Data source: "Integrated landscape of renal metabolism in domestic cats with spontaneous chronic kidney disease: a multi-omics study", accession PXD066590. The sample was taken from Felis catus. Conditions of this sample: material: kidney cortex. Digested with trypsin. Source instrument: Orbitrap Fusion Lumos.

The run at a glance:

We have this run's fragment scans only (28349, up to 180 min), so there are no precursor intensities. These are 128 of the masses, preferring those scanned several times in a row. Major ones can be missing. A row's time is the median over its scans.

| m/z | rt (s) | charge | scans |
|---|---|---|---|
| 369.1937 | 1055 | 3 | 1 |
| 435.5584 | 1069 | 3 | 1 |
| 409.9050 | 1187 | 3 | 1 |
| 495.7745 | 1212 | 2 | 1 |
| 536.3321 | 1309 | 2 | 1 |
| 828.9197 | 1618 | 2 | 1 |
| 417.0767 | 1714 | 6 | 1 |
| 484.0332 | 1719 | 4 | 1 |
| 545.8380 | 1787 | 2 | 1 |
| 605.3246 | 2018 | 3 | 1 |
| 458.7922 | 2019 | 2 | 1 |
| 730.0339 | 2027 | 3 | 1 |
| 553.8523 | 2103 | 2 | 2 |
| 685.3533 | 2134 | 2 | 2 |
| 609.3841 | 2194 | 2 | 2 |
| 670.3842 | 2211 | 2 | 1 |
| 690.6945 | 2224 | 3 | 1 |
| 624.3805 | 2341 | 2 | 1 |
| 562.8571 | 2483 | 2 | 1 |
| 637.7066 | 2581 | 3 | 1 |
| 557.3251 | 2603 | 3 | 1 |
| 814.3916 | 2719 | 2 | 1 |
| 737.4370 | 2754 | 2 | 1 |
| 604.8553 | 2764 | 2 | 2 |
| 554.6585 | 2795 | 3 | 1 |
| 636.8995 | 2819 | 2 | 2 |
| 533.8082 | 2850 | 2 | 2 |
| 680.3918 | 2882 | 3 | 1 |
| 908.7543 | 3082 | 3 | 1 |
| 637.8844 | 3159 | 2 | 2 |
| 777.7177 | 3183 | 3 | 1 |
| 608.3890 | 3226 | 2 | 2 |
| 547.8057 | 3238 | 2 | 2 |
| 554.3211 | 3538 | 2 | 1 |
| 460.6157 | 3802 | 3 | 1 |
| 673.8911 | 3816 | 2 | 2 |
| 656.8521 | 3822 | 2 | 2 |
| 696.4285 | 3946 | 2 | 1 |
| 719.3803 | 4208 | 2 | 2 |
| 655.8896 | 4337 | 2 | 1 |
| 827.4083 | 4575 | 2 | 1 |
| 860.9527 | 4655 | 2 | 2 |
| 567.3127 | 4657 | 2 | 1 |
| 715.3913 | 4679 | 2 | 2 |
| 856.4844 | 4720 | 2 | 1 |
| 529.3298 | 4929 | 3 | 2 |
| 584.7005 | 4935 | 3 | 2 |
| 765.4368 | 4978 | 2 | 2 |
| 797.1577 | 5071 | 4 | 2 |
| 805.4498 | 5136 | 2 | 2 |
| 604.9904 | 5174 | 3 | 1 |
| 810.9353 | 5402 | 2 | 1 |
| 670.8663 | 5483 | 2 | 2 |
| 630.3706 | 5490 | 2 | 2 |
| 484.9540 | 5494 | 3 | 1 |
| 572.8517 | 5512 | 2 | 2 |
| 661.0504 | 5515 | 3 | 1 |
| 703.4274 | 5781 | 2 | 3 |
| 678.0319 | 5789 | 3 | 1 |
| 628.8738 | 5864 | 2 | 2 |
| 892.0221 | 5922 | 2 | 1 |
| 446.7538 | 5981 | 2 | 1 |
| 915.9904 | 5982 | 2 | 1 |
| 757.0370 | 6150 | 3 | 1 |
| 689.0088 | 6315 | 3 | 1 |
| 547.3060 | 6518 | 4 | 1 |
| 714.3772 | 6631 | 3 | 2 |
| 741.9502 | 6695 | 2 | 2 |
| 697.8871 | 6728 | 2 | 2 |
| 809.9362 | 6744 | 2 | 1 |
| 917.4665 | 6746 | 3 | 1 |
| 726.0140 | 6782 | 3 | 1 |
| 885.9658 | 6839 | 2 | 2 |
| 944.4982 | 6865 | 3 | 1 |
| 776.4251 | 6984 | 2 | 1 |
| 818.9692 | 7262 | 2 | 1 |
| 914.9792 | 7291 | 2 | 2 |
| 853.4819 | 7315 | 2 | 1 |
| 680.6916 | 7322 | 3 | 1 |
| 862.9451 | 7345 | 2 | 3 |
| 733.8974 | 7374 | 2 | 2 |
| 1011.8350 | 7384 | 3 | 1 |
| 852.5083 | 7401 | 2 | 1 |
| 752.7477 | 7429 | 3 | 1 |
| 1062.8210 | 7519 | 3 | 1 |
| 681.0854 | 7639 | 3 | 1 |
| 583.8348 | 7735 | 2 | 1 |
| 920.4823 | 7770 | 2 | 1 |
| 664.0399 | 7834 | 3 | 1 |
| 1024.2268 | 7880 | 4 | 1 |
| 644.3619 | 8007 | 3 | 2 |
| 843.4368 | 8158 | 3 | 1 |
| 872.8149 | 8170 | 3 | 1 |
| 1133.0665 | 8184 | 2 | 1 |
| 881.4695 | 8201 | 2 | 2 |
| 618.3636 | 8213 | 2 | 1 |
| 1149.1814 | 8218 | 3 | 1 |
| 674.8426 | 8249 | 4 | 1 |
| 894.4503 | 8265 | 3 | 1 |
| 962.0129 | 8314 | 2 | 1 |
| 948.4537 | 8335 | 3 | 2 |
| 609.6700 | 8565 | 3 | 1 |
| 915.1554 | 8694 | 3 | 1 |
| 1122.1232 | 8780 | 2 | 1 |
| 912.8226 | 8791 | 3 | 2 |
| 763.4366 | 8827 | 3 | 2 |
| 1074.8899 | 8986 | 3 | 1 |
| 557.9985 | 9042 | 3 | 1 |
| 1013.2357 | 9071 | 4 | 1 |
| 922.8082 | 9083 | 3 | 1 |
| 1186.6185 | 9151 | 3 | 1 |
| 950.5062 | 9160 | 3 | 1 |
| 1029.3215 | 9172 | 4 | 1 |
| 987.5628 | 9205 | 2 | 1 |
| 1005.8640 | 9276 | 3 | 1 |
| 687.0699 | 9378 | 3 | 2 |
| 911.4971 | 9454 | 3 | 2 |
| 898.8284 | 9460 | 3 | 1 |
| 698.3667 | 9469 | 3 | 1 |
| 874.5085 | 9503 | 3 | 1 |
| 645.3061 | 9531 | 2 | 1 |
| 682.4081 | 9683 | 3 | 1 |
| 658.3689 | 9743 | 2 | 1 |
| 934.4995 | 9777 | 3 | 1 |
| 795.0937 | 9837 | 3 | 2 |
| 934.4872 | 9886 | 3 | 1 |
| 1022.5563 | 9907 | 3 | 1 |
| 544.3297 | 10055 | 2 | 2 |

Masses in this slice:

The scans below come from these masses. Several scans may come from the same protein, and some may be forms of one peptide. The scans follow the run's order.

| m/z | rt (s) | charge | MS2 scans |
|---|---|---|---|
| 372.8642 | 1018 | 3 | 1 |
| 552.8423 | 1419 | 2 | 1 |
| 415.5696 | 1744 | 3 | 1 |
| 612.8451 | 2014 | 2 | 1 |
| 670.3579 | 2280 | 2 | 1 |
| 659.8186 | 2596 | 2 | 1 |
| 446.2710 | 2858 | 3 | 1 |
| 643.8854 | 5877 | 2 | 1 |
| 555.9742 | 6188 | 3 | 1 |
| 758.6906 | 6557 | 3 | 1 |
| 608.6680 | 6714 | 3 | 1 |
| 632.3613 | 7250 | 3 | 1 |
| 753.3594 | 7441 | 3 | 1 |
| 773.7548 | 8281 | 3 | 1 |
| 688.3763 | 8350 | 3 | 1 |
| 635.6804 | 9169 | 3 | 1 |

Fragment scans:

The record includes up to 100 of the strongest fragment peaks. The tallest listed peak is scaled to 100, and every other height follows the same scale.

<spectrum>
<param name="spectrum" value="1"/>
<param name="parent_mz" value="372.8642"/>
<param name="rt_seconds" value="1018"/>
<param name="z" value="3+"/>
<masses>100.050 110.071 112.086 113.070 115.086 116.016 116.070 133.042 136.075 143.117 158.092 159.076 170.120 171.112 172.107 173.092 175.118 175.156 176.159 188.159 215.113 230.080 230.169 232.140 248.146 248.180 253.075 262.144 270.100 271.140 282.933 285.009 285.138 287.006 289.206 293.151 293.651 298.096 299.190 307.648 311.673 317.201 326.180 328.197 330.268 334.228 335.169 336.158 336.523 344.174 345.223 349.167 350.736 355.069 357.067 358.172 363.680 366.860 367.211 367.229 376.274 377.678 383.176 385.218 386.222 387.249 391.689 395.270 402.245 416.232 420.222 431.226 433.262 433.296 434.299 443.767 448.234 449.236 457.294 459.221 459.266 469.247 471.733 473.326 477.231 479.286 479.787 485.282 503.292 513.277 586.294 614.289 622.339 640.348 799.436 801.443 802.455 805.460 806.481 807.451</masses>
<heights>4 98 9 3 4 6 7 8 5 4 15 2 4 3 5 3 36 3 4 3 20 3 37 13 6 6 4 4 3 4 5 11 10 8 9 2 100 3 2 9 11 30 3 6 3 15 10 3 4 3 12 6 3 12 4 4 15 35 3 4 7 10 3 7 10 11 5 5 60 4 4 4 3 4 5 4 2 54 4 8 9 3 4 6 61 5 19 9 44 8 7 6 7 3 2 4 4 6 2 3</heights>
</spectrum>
Peptide call: (tmt)-SC(cam)HTGLGR - 99%
Source protein: Serotransferrin (TF, A0ABI7XZV6)
Marked peaks: 110.071 immonium H; 112.086 immonium R-NH3; 133.042 immonium C(cam); 143.117 internal GL-CO; 158.092 y1-NH3; 159.076 internal TG; 171.112 internal GL; 175.118 y1; 215.113 y2-NH3; 230.169 cleaved tag; 232.140 y2; 270.100 internal C(cam)H-CO; 289.206 a1; 298.096 internal C(cam)H; 307.648 b3^2+; 311.673 y6-H2O^2+; 317.201 b1; 328.197 y3-NH3; 345.223 y3; 349.167 b4-H2O^2+; 358.172 b4^2+; 366.860 parent-H2O^3+; 377.678 b5-H2O^2+; 385.218 y4-NH3; 391.689 y7-H2O^2+; 402.245 y4; 449.236 a2; 459.221 b2-H2O; 471.733 b7^2+; 477.231 b2; 485.282 y5-H2O; 503.292 y5; 586.294 a3; 614.289 b3; 622.339 y6-H2O; 640.348 y6

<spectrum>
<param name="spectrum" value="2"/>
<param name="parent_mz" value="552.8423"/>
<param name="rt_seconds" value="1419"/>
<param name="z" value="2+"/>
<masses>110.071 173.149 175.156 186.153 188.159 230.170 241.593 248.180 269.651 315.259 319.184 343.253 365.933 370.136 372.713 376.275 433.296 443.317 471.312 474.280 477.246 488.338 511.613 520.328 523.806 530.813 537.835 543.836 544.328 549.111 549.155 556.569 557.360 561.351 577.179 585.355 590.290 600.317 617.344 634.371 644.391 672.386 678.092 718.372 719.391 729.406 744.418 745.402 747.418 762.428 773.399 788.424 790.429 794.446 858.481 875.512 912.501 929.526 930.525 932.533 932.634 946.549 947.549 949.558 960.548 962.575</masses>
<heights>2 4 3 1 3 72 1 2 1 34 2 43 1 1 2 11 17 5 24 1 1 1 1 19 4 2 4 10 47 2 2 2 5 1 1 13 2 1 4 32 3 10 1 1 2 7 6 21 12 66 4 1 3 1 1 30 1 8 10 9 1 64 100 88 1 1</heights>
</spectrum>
Peptide call: unknown

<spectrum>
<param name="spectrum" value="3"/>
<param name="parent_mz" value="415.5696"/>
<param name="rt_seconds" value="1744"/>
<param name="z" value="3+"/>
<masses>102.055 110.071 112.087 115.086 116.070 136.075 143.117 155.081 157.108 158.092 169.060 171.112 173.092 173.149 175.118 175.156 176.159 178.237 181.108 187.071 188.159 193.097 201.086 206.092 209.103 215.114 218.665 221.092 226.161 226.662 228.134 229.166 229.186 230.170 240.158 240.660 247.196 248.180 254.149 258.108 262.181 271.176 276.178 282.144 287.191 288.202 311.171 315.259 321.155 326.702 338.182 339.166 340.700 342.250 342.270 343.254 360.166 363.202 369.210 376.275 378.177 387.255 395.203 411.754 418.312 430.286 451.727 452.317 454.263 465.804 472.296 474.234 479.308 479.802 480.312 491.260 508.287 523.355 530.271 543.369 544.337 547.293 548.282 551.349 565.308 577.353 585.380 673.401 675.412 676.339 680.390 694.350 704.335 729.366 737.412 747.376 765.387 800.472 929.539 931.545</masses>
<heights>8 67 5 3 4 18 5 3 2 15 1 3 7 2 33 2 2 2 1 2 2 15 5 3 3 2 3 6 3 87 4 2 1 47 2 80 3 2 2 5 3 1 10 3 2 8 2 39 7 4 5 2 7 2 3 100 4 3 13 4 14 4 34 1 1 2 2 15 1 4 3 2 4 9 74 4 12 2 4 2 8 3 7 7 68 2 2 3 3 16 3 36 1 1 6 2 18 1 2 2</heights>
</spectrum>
Peptide call: (tmt)-IHAEGLGYR - 99%
Source protein: Xylulose kinase (XYLB, A0ABI7WP69)
Marked peaks: 102.055 immonium E; 110.071 immonium H; 112.087 immonium R-NH3; 136.075 immonium Y; 143.117 internal GL-CO; 157.108 y1-H2O; 158.092 y1-NH3; 169.060 internal EG-H2O; 171.112 internal GL; 173.092 internal AE-CO; 175.118 y1; 181.108 internal HA-CO; 187.071 internal EG; 193.097 internal GY-CO; 201.086 internal AE; 209.103 internal HA; 221.092 internal GY; 228.134 internal GLG; 230.170 cleaved tag; 240.660 b2^2+; 258.108 internal AEG; 276.178 b3^2+; 315.259 a1; 321.155 y2-NH3; 338.182 y2; 339.166 y6-NH3^2+; 340.700 b4^2+; 343.254 b1; 369.210 b5^2+; 378.177 y3-NH3; 395.203 y3; 451.727 y8^2+; 452.317 a2; 454.263 b7^2+; 480.312 b2; 491.260 y4-NH3; 508.287 y4; 523.355 a3; 548.282 y5-NH3; 551.349 b3; 565.308 y5; 676.339 y6-H2O; 680.390 b4; 694.350 y6; 737.412 b5; 747.376 y7-H2O; 765.387 y7

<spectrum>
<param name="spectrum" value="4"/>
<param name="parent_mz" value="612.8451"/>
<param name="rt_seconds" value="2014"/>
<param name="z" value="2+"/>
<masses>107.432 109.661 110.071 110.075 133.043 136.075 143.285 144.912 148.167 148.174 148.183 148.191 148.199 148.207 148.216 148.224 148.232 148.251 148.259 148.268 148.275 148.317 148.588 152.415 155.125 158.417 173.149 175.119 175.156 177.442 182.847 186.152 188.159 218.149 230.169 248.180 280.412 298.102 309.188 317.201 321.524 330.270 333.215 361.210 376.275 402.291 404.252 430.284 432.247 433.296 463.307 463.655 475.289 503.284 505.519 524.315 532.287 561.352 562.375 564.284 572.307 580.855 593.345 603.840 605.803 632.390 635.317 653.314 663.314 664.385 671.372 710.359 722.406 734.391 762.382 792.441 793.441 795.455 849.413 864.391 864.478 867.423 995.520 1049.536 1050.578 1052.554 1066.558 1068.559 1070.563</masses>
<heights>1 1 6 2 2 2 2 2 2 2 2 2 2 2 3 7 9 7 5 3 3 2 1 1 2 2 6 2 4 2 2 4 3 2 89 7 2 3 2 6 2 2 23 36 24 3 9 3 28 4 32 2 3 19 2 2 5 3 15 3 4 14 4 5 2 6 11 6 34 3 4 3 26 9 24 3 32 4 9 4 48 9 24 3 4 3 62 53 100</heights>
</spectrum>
Peptide call: (tmt)-MAAC(cam)VSK(tmt) - 99%
Source protein: Serotransferrin (TF, A0ABI7XZV6)
Marked peaks: 133.043 immonium C(cam); 230.169 cleaved tag; 333.215 a1; 361.210 b1; 376.275 y1; 404.252 a2; 432.247 b2; 463.307 y2; 475.289 a3; 503.284 b3; 562.375 y3; 603.840 parent-H2O^2+; 635.317 a4; 663.314 b4; 722.406 y4; 734.391 a5; 762.382 b5; 793.441 y5; 849.413 b6; 864.478 y6

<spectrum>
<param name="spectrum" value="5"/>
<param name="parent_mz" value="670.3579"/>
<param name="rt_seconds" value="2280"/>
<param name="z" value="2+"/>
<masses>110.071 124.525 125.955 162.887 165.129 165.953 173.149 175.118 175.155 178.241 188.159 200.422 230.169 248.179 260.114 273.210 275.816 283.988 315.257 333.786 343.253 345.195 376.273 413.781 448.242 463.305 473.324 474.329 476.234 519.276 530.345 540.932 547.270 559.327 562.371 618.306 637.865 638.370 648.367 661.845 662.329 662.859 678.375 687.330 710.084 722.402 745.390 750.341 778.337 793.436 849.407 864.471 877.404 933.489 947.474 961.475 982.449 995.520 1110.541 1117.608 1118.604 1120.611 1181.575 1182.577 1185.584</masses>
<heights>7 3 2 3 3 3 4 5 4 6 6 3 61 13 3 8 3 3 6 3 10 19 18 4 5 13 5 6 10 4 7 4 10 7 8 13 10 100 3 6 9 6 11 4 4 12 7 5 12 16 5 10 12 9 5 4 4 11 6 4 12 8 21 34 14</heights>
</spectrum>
Relative to scan 4, this peptide measures about 115.03 Da heavier. The peaks in common include scan 4's y1, y2, y3, y4, y5 and y6. Shifted by that mass: scan 4's b1 to 476.234 (b2 here), b2 to 547.270 (b3 here), b3 to 618.306 (b4 here), b4 to 778.337 (b5 here), b5 to 877.404 (b6 here).
Peptide call: (tmt)-DMAAC(cam)VSK(tmt) - 99%
Source protein: Serotransferrin (TF, A0ABI7XZV6)
Marked peaks: 230.169 cleaved tag; 345.195 b1; 376.273 y1; 448.242 a2; 463.305 y2; 476.234 b2; 519.276 a3; 547.270 b3; 562.371 y3; 618.306 b4; 661.845 parent-NH3^2+; 722.402 y4; 750.341 a5; 778.337 b5; 793.436 y5; 849.407 a6; 864.471 y6; 877.404 b6; 995.520 y7

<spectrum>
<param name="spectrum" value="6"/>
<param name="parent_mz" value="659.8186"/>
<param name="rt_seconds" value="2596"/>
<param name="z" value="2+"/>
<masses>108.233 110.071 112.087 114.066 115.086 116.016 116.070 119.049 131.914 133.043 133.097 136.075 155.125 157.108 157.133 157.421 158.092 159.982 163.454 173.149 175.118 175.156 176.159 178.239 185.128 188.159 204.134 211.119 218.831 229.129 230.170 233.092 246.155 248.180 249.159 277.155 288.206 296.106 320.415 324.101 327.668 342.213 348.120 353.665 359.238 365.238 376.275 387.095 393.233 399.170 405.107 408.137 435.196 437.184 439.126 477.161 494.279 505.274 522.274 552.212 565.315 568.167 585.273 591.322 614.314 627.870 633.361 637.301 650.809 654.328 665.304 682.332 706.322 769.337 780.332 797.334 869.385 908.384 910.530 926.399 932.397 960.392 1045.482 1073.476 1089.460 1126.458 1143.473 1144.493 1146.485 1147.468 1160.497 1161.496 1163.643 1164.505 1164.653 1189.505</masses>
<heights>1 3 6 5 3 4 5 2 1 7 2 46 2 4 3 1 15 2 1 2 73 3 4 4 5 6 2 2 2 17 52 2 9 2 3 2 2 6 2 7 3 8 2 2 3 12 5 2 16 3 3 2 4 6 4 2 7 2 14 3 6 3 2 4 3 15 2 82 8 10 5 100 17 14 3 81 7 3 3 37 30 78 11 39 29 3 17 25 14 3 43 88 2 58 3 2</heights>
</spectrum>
Peptide call: (tmt)-YEDC(cam)YLAR - 99%
Source protein: Serotransferrin (TF, A0ABI7XZV6)
Marked peaks: 112.087 immonium R-NH3; 133.043 immonium C(cam); 136.075 immonium Y; 157.108 y1-H2O; 157.133 internal LA-CO; 158.092 y1-NH3; 175.118 y1; 185.128 internal LA; 229.129 y2-NH3; 230.170 cleaved tag; 246.155 y2; 249.159 internal YL-CO; 277.155 internal YL; 296.106 internal C(cam)Y-CO; 324.101 internal C(cam)Y; 342.213 y3-NH3; 359.238 y3; 365.238 a1; 387.095 internal EDC(cam)-H2O; 393.233 b1; 405.107 internal EDC(cam); 437.184 internal C(cam)YL; 439.126 internal DC(cam)Y; 494.279 a2; 505.274 y4-NH3; 522.274 b2; 552.212 internal DC(cam)YL; 568.167 internal EDC(cam)Y; 637.301 b3; 650.809 parent-H2O^2+; 665.304 y5-NH3; 682.332 y5; 769.337 a4; 780.332 y6-NH3; 797.334 b4; 908.384 y7-H2O; 926.399 y7; 932.397 a5; 960.392 b5; 1045.482 a6; 1073.476 b6

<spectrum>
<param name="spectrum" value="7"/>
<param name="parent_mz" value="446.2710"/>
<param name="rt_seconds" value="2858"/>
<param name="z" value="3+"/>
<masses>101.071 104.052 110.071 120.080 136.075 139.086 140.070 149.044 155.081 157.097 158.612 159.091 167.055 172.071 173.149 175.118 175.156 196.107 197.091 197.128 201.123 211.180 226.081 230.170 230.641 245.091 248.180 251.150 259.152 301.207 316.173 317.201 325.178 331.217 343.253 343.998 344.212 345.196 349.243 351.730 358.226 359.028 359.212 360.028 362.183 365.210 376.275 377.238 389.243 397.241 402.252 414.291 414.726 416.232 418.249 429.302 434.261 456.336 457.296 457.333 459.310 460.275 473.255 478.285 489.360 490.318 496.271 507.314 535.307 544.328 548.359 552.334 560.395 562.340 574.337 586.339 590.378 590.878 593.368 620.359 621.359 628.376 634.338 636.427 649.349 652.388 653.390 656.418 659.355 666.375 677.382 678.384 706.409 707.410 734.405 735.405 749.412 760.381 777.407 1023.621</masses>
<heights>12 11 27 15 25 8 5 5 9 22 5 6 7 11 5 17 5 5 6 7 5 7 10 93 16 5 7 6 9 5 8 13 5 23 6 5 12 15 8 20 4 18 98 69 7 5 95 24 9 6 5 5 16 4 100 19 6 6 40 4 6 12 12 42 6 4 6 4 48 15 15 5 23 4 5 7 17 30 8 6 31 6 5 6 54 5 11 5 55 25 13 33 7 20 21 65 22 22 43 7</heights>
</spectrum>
Peptide call: (tmt)-FTGNQIAK(tmt) - 95%
Source protein: Xylulose kinase (XYLB, A0ABI7WP69)
Marked peaks: 101.071 immonium Q; 120.080 immonium F; 230.170 cleaved tag; 349.243 a1; 376.275 y1; 377.238 b1; 429.302 y2-H2O; 460.275 b2-H2O; 478.285 b2; 507.314 a3; 535.307 b3; 560.395 y3; 649.349 b4; 749.412 a5; 760.381 b5-NH3; 777.407 b5

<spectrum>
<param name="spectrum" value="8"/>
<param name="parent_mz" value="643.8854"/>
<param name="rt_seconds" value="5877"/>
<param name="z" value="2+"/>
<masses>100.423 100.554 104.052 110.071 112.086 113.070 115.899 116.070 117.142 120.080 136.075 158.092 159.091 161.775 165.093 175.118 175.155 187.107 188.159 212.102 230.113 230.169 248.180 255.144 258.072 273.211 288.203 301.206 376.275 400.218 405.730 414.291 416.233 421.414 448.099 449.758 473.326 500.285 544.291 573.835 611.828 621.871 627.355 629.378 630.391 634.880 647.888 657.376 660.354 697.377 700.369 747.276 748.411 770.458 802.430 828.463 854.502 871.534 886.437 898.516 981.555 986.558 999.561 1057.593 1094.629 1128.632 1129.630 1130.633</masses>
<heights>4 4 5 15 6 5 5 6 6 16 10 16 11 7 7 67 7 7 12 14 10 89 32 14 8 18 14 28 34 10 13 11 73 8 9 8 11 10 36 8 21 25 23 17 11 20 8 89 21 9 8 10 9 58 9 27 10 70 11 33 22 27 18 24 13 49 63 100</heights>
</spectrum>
Peptide call: (tmt)-ADQLIQTLR - 99%
Source protein: Cadherin-6 (CDH6, A0ABI7ZUF8)
Marked peaks: 112.086 immonium R-NH3; 158.092 y1-NH3; 175.118 y1; 212.102 internal QT-H2O; 230.113 internal QT; 230.169 cleaved tag; 273.211 a1; 288.203 y2; 301.206 b1; 416.233 b2; 500.285 y4-NH3; 544.291 b3; 629.378 a4; 630.391 y5; 634.880 parent-H2O^2+; 657.376 b4; 770.458 b5; 854.502 y7-NH3; 871.534 y7; 898.516 b6; 981.555 b7-H2O; 986.558 y8; 999.561 b7; 1094.629 b8-H2O

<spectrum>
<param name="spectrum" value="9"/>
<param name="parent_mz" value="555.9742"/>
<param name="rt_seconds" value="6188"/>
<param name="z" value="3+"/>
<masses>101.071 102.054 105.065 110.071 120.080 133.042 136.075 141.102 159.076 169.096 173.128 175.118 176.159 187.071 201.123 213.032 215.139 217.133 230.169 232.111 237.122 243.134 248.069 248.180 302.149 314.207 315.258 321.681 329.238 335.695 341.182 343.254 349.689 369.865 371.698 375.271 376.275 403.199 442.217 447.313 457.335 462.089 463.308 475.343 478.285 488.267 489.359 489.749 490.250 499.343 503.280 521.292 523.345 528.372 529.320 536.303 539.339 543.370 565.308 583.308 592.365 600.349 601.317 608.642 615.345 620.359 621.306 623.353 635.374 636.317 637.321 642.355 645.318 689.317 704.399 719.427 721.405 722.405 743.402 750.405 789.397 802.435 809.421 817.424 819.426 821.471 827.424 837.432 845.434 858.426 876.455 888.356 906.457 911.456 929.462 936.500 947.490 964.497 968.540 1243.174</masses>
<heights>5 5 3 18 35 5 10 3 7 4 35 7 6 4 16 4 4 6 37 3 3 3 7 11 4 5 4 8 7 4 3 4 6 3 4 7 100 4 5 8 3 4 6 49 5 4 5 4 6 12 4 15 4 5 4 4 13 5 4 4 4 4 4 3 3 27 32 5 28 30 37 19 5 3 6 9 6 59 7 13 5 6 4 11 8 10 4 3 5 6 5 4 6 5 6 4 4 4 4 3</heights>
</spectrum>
Peptide call: TVLETGPFVSC(cam)VK(tmt) - 99%
Source protein: Serotransferrin (TF, A0ABI7XZV6)
Marked peaks: 102.054 immonium E; 120.080 immonium F; 133.042 immonium C(cam); 173.128 a2; 201.123 b2; 230.169 cleaved tag; 302.149 internal GPF; 314.207 b3; 376.275 y1; 403.199 internal TGPF; 457.335 y2-H2O; 475.343 y2; 583.308 b6-H2O; 601.317 b6; 635.374 y3; 704.399 y4-H2O; 722.405 y4; 821.471 y5; 827.424 b8-H2O; 845.434 b8; 968.540 y6

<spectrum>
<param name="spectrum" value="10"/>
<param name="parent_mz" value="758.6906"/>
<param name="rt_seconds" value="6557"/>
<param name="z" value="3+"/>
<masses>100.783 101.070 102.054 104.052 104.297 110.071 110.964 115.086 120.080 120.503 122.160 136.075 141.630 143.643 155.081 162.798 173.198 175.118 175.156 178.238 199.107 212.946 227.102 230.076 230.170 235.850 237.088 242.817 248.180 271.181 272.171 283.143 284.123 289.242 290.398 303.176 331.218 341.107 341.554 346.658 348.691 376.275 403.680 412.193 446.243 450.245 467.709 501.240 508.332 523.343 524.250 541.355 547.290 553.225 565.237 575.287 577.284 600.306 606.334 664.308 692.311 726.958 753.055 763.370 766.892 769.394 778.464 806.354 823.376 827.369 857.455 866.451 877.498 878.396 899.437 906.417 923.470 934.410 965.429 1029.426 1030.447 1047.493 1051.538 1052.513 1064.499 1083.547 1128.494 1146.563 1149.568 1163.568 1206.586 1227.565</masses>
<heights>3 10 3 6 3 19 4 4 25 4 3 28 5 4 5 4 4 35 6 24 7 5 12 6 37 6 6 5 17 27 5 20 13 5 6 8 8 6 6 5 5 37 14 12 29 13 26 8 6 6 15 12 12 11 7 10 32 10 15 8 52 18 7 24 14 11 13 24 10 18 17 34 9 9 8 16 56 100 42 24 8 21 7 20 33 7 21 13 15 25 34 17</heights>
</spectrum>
Peptide call: (tmt)-TDMDNQIVVSDYVQM(ox)DR - 99%
Source protein: T-complex protein 1 subunit delta (CCT4, A0ABI7VRY6)
Marked peaks: 101.070 immonium Q; 104.052 immonium M; 136.075 immonium Y; 175.118 y1; 230.170 cleaved tag; 331.218 b1; 446.243 b2; 501.240 y4-CH4SO; 565.237 y4; 577.284 b3; 600.306 y5-CH4SO; 664.308 y5; 692.311 b4; 763.370 y6-CH4SO; 806.354 b5; 827.369 y6; 878.396 y7-CH4SO; 906.417 a6; 934.410 b6; 965.429 y8-CH4SO; 1029.426 y8; 1047.493 b7; 1064.499 y9-CH4SO; 1128.494 y9; 1146.563 b8; 1163.568 y10-CH4SO; 1227.565 y10

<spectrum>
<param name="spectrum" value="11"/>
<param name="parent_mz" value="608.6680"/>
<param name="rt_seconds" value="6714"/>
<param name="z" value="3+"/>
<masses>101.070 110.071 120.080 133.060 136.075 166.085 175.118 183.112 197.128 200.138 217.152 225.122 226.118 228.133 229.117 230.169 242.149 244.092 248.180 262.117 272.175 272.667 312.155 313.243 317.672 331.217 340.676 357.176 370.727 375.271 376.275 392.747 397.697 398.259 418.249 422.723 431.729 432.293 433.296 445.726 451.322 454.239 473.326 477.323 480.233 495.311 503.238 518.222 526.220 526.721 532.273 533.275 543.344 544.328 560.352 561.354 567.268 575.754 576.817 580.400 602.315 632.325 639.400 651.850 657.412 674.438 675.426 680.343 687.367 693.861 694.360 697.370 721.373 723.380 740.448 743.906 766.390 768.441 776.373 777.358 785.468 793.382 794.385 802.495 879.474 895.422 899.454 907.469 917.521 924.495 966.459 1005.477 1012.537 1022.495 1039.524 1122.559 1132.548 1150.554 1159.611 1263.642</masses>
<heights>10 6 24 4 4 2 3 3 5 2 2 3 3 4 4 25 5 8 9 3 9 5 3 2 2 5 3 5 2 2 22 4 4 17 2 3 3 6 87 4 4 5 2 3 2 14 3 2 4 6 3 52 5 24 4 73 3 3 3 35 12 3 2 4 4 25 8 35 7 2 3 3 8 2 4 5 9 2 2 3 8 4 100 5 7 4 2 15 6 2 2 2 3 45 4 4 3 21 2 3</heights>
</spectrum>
Peptide call: (tmt)-TSDFNLDQLQGK(tmt) - 99%
Source protein: Serotransferrin (TF, A0ABI7XZV6)
Marked peaks: 101.070 immonium Q; 120.080 immonium F; 200.138 internal NL-CO; 217.152 y2^2+; 228.133 internal NL; 229.117 internal LD; 230.169 cleaved tag; 242.149 internal QL; 244.092 internal DQ; 262.117 internal FN; 272.667 y3-NH3^2+; 331.217 b1; 357.176 internal LDQ; 376.275 y1; 418.249 b2; 433.296 y2; 533.275 b3; 543.344 y3-H2O; 544.328 y3-NH3; 561.354 y3; 657.412 y4-NH3; 674.438 y4; 680.343 b4; 766.390 a5; 776.373 b5-H2O; 777.358 b5-NH3; 785.468 y5-NH3; 794.385 b5; 802.495 y5; 879.474 a6; 907.469 b6; 917.521 y6; 1005.477 b7-NH3; 1022.495 b7; 1122.559 a8; 1132.548 b8-H2O; 1150.554 b8; 1263.642 b9

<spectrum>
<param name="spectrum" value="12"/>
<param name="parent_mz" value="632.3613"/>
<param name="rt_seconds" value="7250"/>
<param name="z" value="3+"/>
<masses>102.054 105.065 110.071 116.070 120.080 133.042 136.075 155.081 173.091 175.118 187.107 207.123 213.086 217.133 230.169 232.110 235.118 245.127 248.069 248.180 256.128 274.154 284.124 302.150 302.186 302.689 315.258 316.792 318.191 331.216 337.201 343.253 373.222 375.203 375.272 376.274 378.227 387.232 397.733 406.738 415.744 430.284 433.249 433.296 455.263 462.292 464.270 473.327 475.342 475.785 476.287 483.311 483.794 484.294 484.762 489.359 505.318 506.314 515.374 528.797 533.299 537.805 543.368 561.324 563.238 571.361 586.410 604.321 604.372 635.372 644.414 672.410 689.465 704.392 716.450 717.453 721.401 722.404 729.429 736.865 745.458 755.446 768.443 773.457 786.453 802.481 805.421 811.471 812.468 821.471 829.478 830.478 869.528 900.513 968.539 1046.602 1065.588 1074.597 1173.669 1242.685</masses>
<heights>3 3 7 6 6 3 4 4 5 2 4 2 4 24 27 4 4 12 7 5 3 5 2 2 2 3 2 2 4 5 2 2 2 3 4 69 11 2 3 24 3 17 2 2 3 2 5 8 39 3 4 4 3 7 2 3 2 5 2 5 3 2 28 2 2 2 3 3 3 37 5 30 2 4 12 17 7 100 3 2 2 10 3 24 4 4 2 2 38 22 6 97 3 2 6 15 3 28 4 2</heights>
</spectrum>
Relative to scan 9, this peptide measures about 229.16 Da heavier. Shared peaks include that scan's y1, y2, y3, y4, y5 and y6. Shifted by that mass: that scan's b2 to 430.284, b3 to 543.368, b6 to 830.478, b8 to 1074.597.
Peptide call: (tmt)-TVLETGPFVSC(cam)VK(tmt) - 99%
Source protein: Serotransferrin (TF, A0ABI7XZV6)
Marked peaks: 102.054 immonium E; 120.080 immonium F; 133.042 immonium C(cam); 155.081 internal GP; 187.107 internal VS; 217.133 internal PF-CO; 230.169 cleaved tag; 245.127 internal PF; 248.069 internal SC(cam); 256.128 internal TGP; 302.150 internal GPF; 318.191 y3^2+; 331.216 b1; 376.274 y1; 430.284 b2; 475.342 y2; 515.374 a3; 533.299 y7^2+; 543.368 b3; 635.372 y3; 644.414 a4; 672.410 b4; 704.392 y4-H2O; 722.404 y4; 745.458 a5; 755.446 b5-H2O; 773.457 b5; 802.481 a6; 812.468 b6-H2O; 821.471 y5; 830.478 b6; 968.539 y6; 1046.602 a8; 1065.588 y7; 1074.597 b8; 1173.669 b9; 1242.685 b10-H2O

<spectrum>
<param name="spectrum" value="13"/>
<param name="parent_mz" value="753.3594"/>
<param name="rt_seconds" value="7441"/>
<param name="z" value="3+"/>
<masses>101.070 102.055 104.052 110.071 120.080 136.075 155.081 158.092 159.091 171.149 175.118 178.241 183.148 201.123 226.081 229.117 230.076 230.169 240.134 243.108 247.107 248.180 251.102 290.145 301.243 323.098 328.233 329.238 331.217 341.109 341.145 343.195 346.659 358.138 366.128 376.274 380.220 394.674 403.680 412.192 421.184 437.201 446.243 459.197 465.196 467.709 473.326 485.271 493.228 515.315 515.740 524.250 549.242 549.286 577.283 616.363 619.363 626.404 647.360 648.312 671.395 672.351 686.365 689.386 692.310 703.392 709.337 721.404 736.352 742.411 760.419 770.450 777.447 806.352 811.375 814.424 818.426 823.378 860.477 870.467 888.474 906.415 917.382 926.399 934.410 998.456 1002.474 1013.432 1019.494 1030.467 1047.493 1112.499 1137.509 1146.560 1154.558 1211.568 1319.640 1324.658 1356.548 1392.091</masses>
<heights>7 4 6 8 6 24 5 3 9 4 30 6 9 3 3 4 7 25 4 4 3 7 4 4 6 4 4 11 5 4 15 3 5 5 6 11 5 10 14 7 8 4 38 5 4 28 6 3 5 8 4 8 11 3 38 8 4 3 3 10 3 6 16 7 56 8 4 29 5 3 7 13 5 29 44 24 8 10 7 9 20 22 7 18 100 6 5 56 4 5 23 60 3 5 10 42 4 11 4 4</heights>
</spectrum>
Compared with scan 10, the neutral mass is about 15.99 Da lighter. The peaks in common include that scan's b2, b3, b4, b5, b6, b7, b8 and y1. Moved by the same mass: scan 10's y4 to 549.242, y5 to 648.312, y6 to 811.375, y8 to 1013.432, y9 to 1112.499.
Peptide call: (tmt)-TDMDNQIVVSDYVQMDR - 99%
Source protein: T-complex protein 1 subunit delta (CCT4, A0ABI7VRY6)
Marked peaks: 101.070 immonium Q; 104.052 immonium M; 136.075 immonium Y; 158.092 y1-NH3; 175.118 y1; 230.076 internal DN; 230.169 cleaved tag; 243.108 internal NQ; 290.145 y2; 331.217 b1; 366.128 internal SDY; 421.184 y3; 446.243 b2; 465.196 internal VSDY; 549.242 y4; 549.286 a3; 577.283 b3; 648.312 y5; 692.310 b4; 806.352 b5; 811.375 y6; 906.415 a6; 917.382 b6-NH3; 926.399 y7; 934.410 b6; 1013.432 y8; 1019.494 a7; 1030.467 b7-NH3; 1047.493 b7; 1112.499 y9; 1146.560 b8; 1211.568 y10; 1324.658 y11

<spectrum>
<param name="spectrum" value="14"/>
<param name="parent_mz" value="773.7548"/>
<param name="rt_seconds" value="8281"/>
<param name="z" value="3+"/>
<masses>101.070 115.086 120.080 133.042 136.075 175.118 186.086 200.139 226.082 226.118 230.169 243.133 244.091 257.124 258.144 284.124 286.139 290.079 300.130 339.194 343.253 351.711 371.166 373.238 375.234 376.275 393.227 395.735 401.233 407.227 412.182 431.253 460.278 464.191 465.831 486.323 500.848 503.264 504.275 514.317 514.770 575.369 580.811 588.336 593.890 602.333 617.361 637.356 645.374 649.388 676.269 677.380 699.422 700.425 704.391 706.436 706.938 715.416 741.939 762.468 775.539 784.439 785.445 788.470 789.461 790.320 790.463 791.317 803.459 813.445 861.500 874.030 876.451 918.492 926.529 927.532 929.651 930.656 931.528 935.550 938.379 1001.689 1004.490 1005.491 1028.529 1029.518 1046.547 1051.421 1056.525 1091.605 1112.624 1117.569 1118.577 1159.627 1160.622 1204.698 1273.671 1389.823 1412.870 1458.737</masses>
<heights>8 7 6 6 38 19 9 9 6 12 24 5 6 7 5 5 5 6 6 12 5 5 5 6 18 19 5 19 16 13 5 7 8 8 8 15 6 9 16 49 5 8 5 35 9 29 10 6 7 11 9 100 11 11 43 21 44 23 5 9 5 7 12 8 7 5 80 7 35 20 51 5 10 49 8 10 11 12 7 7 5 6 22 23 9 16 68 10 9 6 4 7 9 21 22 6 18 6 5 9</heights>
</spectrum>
Peptide call: (tmt)-GNIYLAGQNIQDVSLESLR - 99%
Source protein: Iron-sulfur clusters transporter ABCB7, mitochondrial (ABCB7, A0ABI7VSJ8)
Marked peaks: 101.070 immonium Q; 136.075 immonium Y; 175.118 y1; 186.086 internal GQ; 230.169 cleaved tag; 243.133 internal LE; 244.091 internal QD; 257.124 internal AGQ; 300.130 internal GQN; 371.166 internal AGQN; 373.238 a2; 375.234 y3; 393.227 y7-H2O^2+; 401.233 b2; 486.323 a3; 504.275 y4; 514.317 b3; 514.770 y9-H2O^2+; 617.361 y5; 649.388 a4; 677.380 b4; 704.391 y6; 762.468 a5; 785.445 y7-H2O; 790.463 b5; 803.459 y7; 861.500 b6; 918.492 y8; 1028.529 y9-H2O; 1029.518 y9-NH3; 1046.547 y9; 1159.627 y10; 1160.622 b9; 1273.671 y11; 1458.737 y13

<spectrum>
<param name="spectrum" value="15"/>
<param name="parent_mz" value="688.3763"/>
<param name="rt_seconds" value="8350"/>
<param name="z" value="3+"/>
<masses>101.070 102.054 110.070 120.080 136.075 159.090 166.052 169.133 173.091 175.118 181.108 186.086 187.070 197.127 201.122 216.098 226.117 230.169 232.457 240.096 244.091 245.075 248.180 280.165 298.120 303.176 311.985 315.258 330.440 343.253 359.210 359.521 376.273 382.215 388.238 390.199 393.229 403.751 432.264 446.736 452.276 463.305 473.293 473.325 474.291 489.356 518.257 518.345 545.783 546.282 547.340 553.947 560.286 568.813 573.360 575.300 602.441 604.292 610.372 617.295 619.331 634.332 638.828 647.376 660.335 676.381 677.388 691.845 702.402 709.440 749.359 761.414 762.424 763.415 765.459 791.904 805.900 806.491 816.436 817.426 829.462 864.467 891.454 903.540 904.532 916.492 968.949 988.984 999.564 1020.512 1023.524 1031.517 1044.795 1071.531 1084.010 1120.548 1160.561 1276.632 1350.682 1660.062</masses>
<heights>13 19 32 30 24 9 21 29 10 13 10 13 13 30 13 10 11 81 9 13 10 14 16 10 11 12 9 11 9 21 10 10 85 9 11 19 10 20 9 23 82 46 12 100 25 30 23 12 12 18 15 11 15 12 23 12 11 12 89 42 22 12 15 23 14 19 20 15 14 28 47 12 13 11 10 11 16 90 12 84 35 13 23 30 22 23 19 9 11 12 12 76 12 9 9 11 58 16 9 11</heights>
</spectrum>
Peptide call: (tmt)-IMVEDVDEPPVFSK(tmt) - 99%
Source protein: Cadherin-6 (CDH6, A0ABI7ZUF8)
Marked peaks: 102.054 immonium E; 120.080 immonium F; 230.169 cleaved tag; 315.258 a1; 343.253 b1; 376.273 y1; 403.751 y5^2+; 452.276 y6^2+; 463.305 y2; 474.291 b2; 573.360 b3; 610.372 y3; 702.402 b4; 709.440 y4; 806.491 y5; 817.426 b5; 903.540 y6; 916.492 b6; 1031.517 b7; 1160.561 b8

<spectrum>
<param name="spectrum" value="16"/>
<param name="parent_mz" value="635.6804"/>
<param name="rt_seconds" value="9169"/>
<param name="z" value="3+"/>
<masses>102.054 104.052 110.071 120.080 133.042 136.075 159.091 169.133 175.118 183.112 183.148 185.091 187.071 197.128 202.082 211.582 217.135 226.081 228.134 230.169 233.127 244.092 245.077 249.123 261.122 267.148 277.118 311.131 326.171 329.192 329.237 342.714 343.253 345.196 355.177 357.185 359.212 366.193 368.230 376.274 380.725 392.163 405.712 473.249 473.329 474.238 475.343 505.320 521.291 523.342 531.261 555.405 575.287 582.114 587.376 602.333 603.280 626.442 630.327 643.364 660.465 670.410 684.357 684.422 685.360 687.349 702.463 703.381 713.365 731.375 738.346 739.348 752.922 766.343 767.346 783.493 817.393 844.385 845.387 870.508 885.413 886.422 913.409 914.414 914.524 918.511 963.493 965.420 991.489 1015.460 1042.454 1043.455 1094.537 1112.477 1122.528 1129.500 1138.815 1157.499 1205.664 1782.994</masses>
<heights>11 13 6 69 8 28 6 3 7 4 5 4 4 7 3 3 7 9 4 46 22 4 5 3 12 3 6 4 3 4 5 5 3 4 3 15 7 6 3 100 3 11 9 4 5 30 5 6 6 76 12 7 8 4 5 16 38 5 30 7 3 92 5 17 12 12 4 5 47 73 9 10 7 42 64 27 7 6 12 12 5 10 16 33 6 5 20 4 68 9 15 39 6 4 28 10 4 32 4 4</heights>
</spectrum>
Peptide call: (tmt)-EDGVTPYMIFFK(tmt) - 99%
Source protein: Translationally-controlled tumor protein (TPT1, A0ABI7ZQR2)
Marked peaks: 102.054 immonium E; 104.052 immonium M; 120.080 immonium F; 136.075 immonium Y; 230.169 cleaved tag; 233.127 internal PY-CO; 261.122 internal PY; 359.212 b1; 376.274 y1; 392.163 internal PYM; 474.238 b2; 523.342 y2; 531.261 b3; 602.333 a4; 630.327 b4; 670.410 y3; 703.381 a5; 713.365 b5-H2O; 731.375 b5; 783.493 y4; 963.493 a7; 991.489 b7; 1094.537 a8; 1122.528 b8

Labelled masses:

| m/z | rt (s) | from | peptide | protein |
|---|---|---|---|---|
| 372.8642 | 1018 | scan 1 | (tmt)-SC(cam)HTGLGR | Serotransferrin (A0ABI7XZV6) |
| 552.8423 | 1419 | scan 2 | unassigned | - |
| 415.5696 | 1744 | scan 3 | (tmt)-IHAEGLGYR | XYLB |
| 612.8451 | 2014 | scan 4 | (tmt)-MAAC(cam)VSK(tmt) | Serotransferrin (A0ABI7XZV6) |
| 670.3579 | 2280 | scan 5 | (tmt)-DMAAC(cam)VSK(tmt) | Serotransferrin (A0ABI7XZV6) |
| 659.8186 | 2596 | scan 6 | (tmt)-YEDC(cam)YLAR | Serotransferrin (A0ABI7XZV6) |
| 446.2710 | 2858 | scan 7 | (tmt)-FTGNQIAK(tmt) | XYLB |
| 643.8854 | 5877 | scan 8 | (tmt)-ADQLIQTLR | CDH6 |
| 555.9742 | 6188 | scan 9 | TVLETGPFVSC(cam)VK(tmt) | Serotransferrin (A0ABI7XZV6) |
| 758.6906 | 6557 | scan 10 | (tmt)-TDMDNQIVVSDYVQM(ox)DR | CCT4 |
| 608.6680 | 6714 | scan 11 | (tmt)-TSDFNLDQLQGK(tmt) | Serotransferrin (A0ABI7XZV6) |
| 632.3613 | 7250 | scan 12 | (tmt)-TVLETGPFVSC(cam)VK(tmt) | Serotransferrin (A0ABI7XZV6) |
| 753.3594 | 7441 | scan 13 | (tmt)-TDMDNQIVVSDYVQMDR | CCT4 |
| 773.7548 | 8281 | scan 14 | (tmt)-GNIYLAGQNIQDVSLESLR | ABCB7 |
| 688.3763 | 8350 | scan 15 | (tmt)-IMVEDVDEPPVFSK(tmt) | CDH6 |
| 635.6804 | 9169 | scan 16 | (tmt)-EDGVTPYMIFFK(tmt) | TPT1 |

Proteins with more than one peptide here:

- Scans 1, 4, 5, 6, 9, 11 and 12: 6 peptides of Serotransferrin (TF, A0ABI7XZV6). These scans cover residues 48-60, 123-134, 136-143, 262-269 and 621-628 of its 708 residues.
- Scans 3 and 7: 2 peptides of Xylulose kinase (XYLB, A0ABI7WP69). These scans cover residues 171-178 and 421-429 of its 553 residues.
- Scans 8 and 15: 2 peptides of Cadherin-6 (CDH6, A0ABI7ZUF8). These scans cover residues 372-385 and 502-510 of its 790 residues.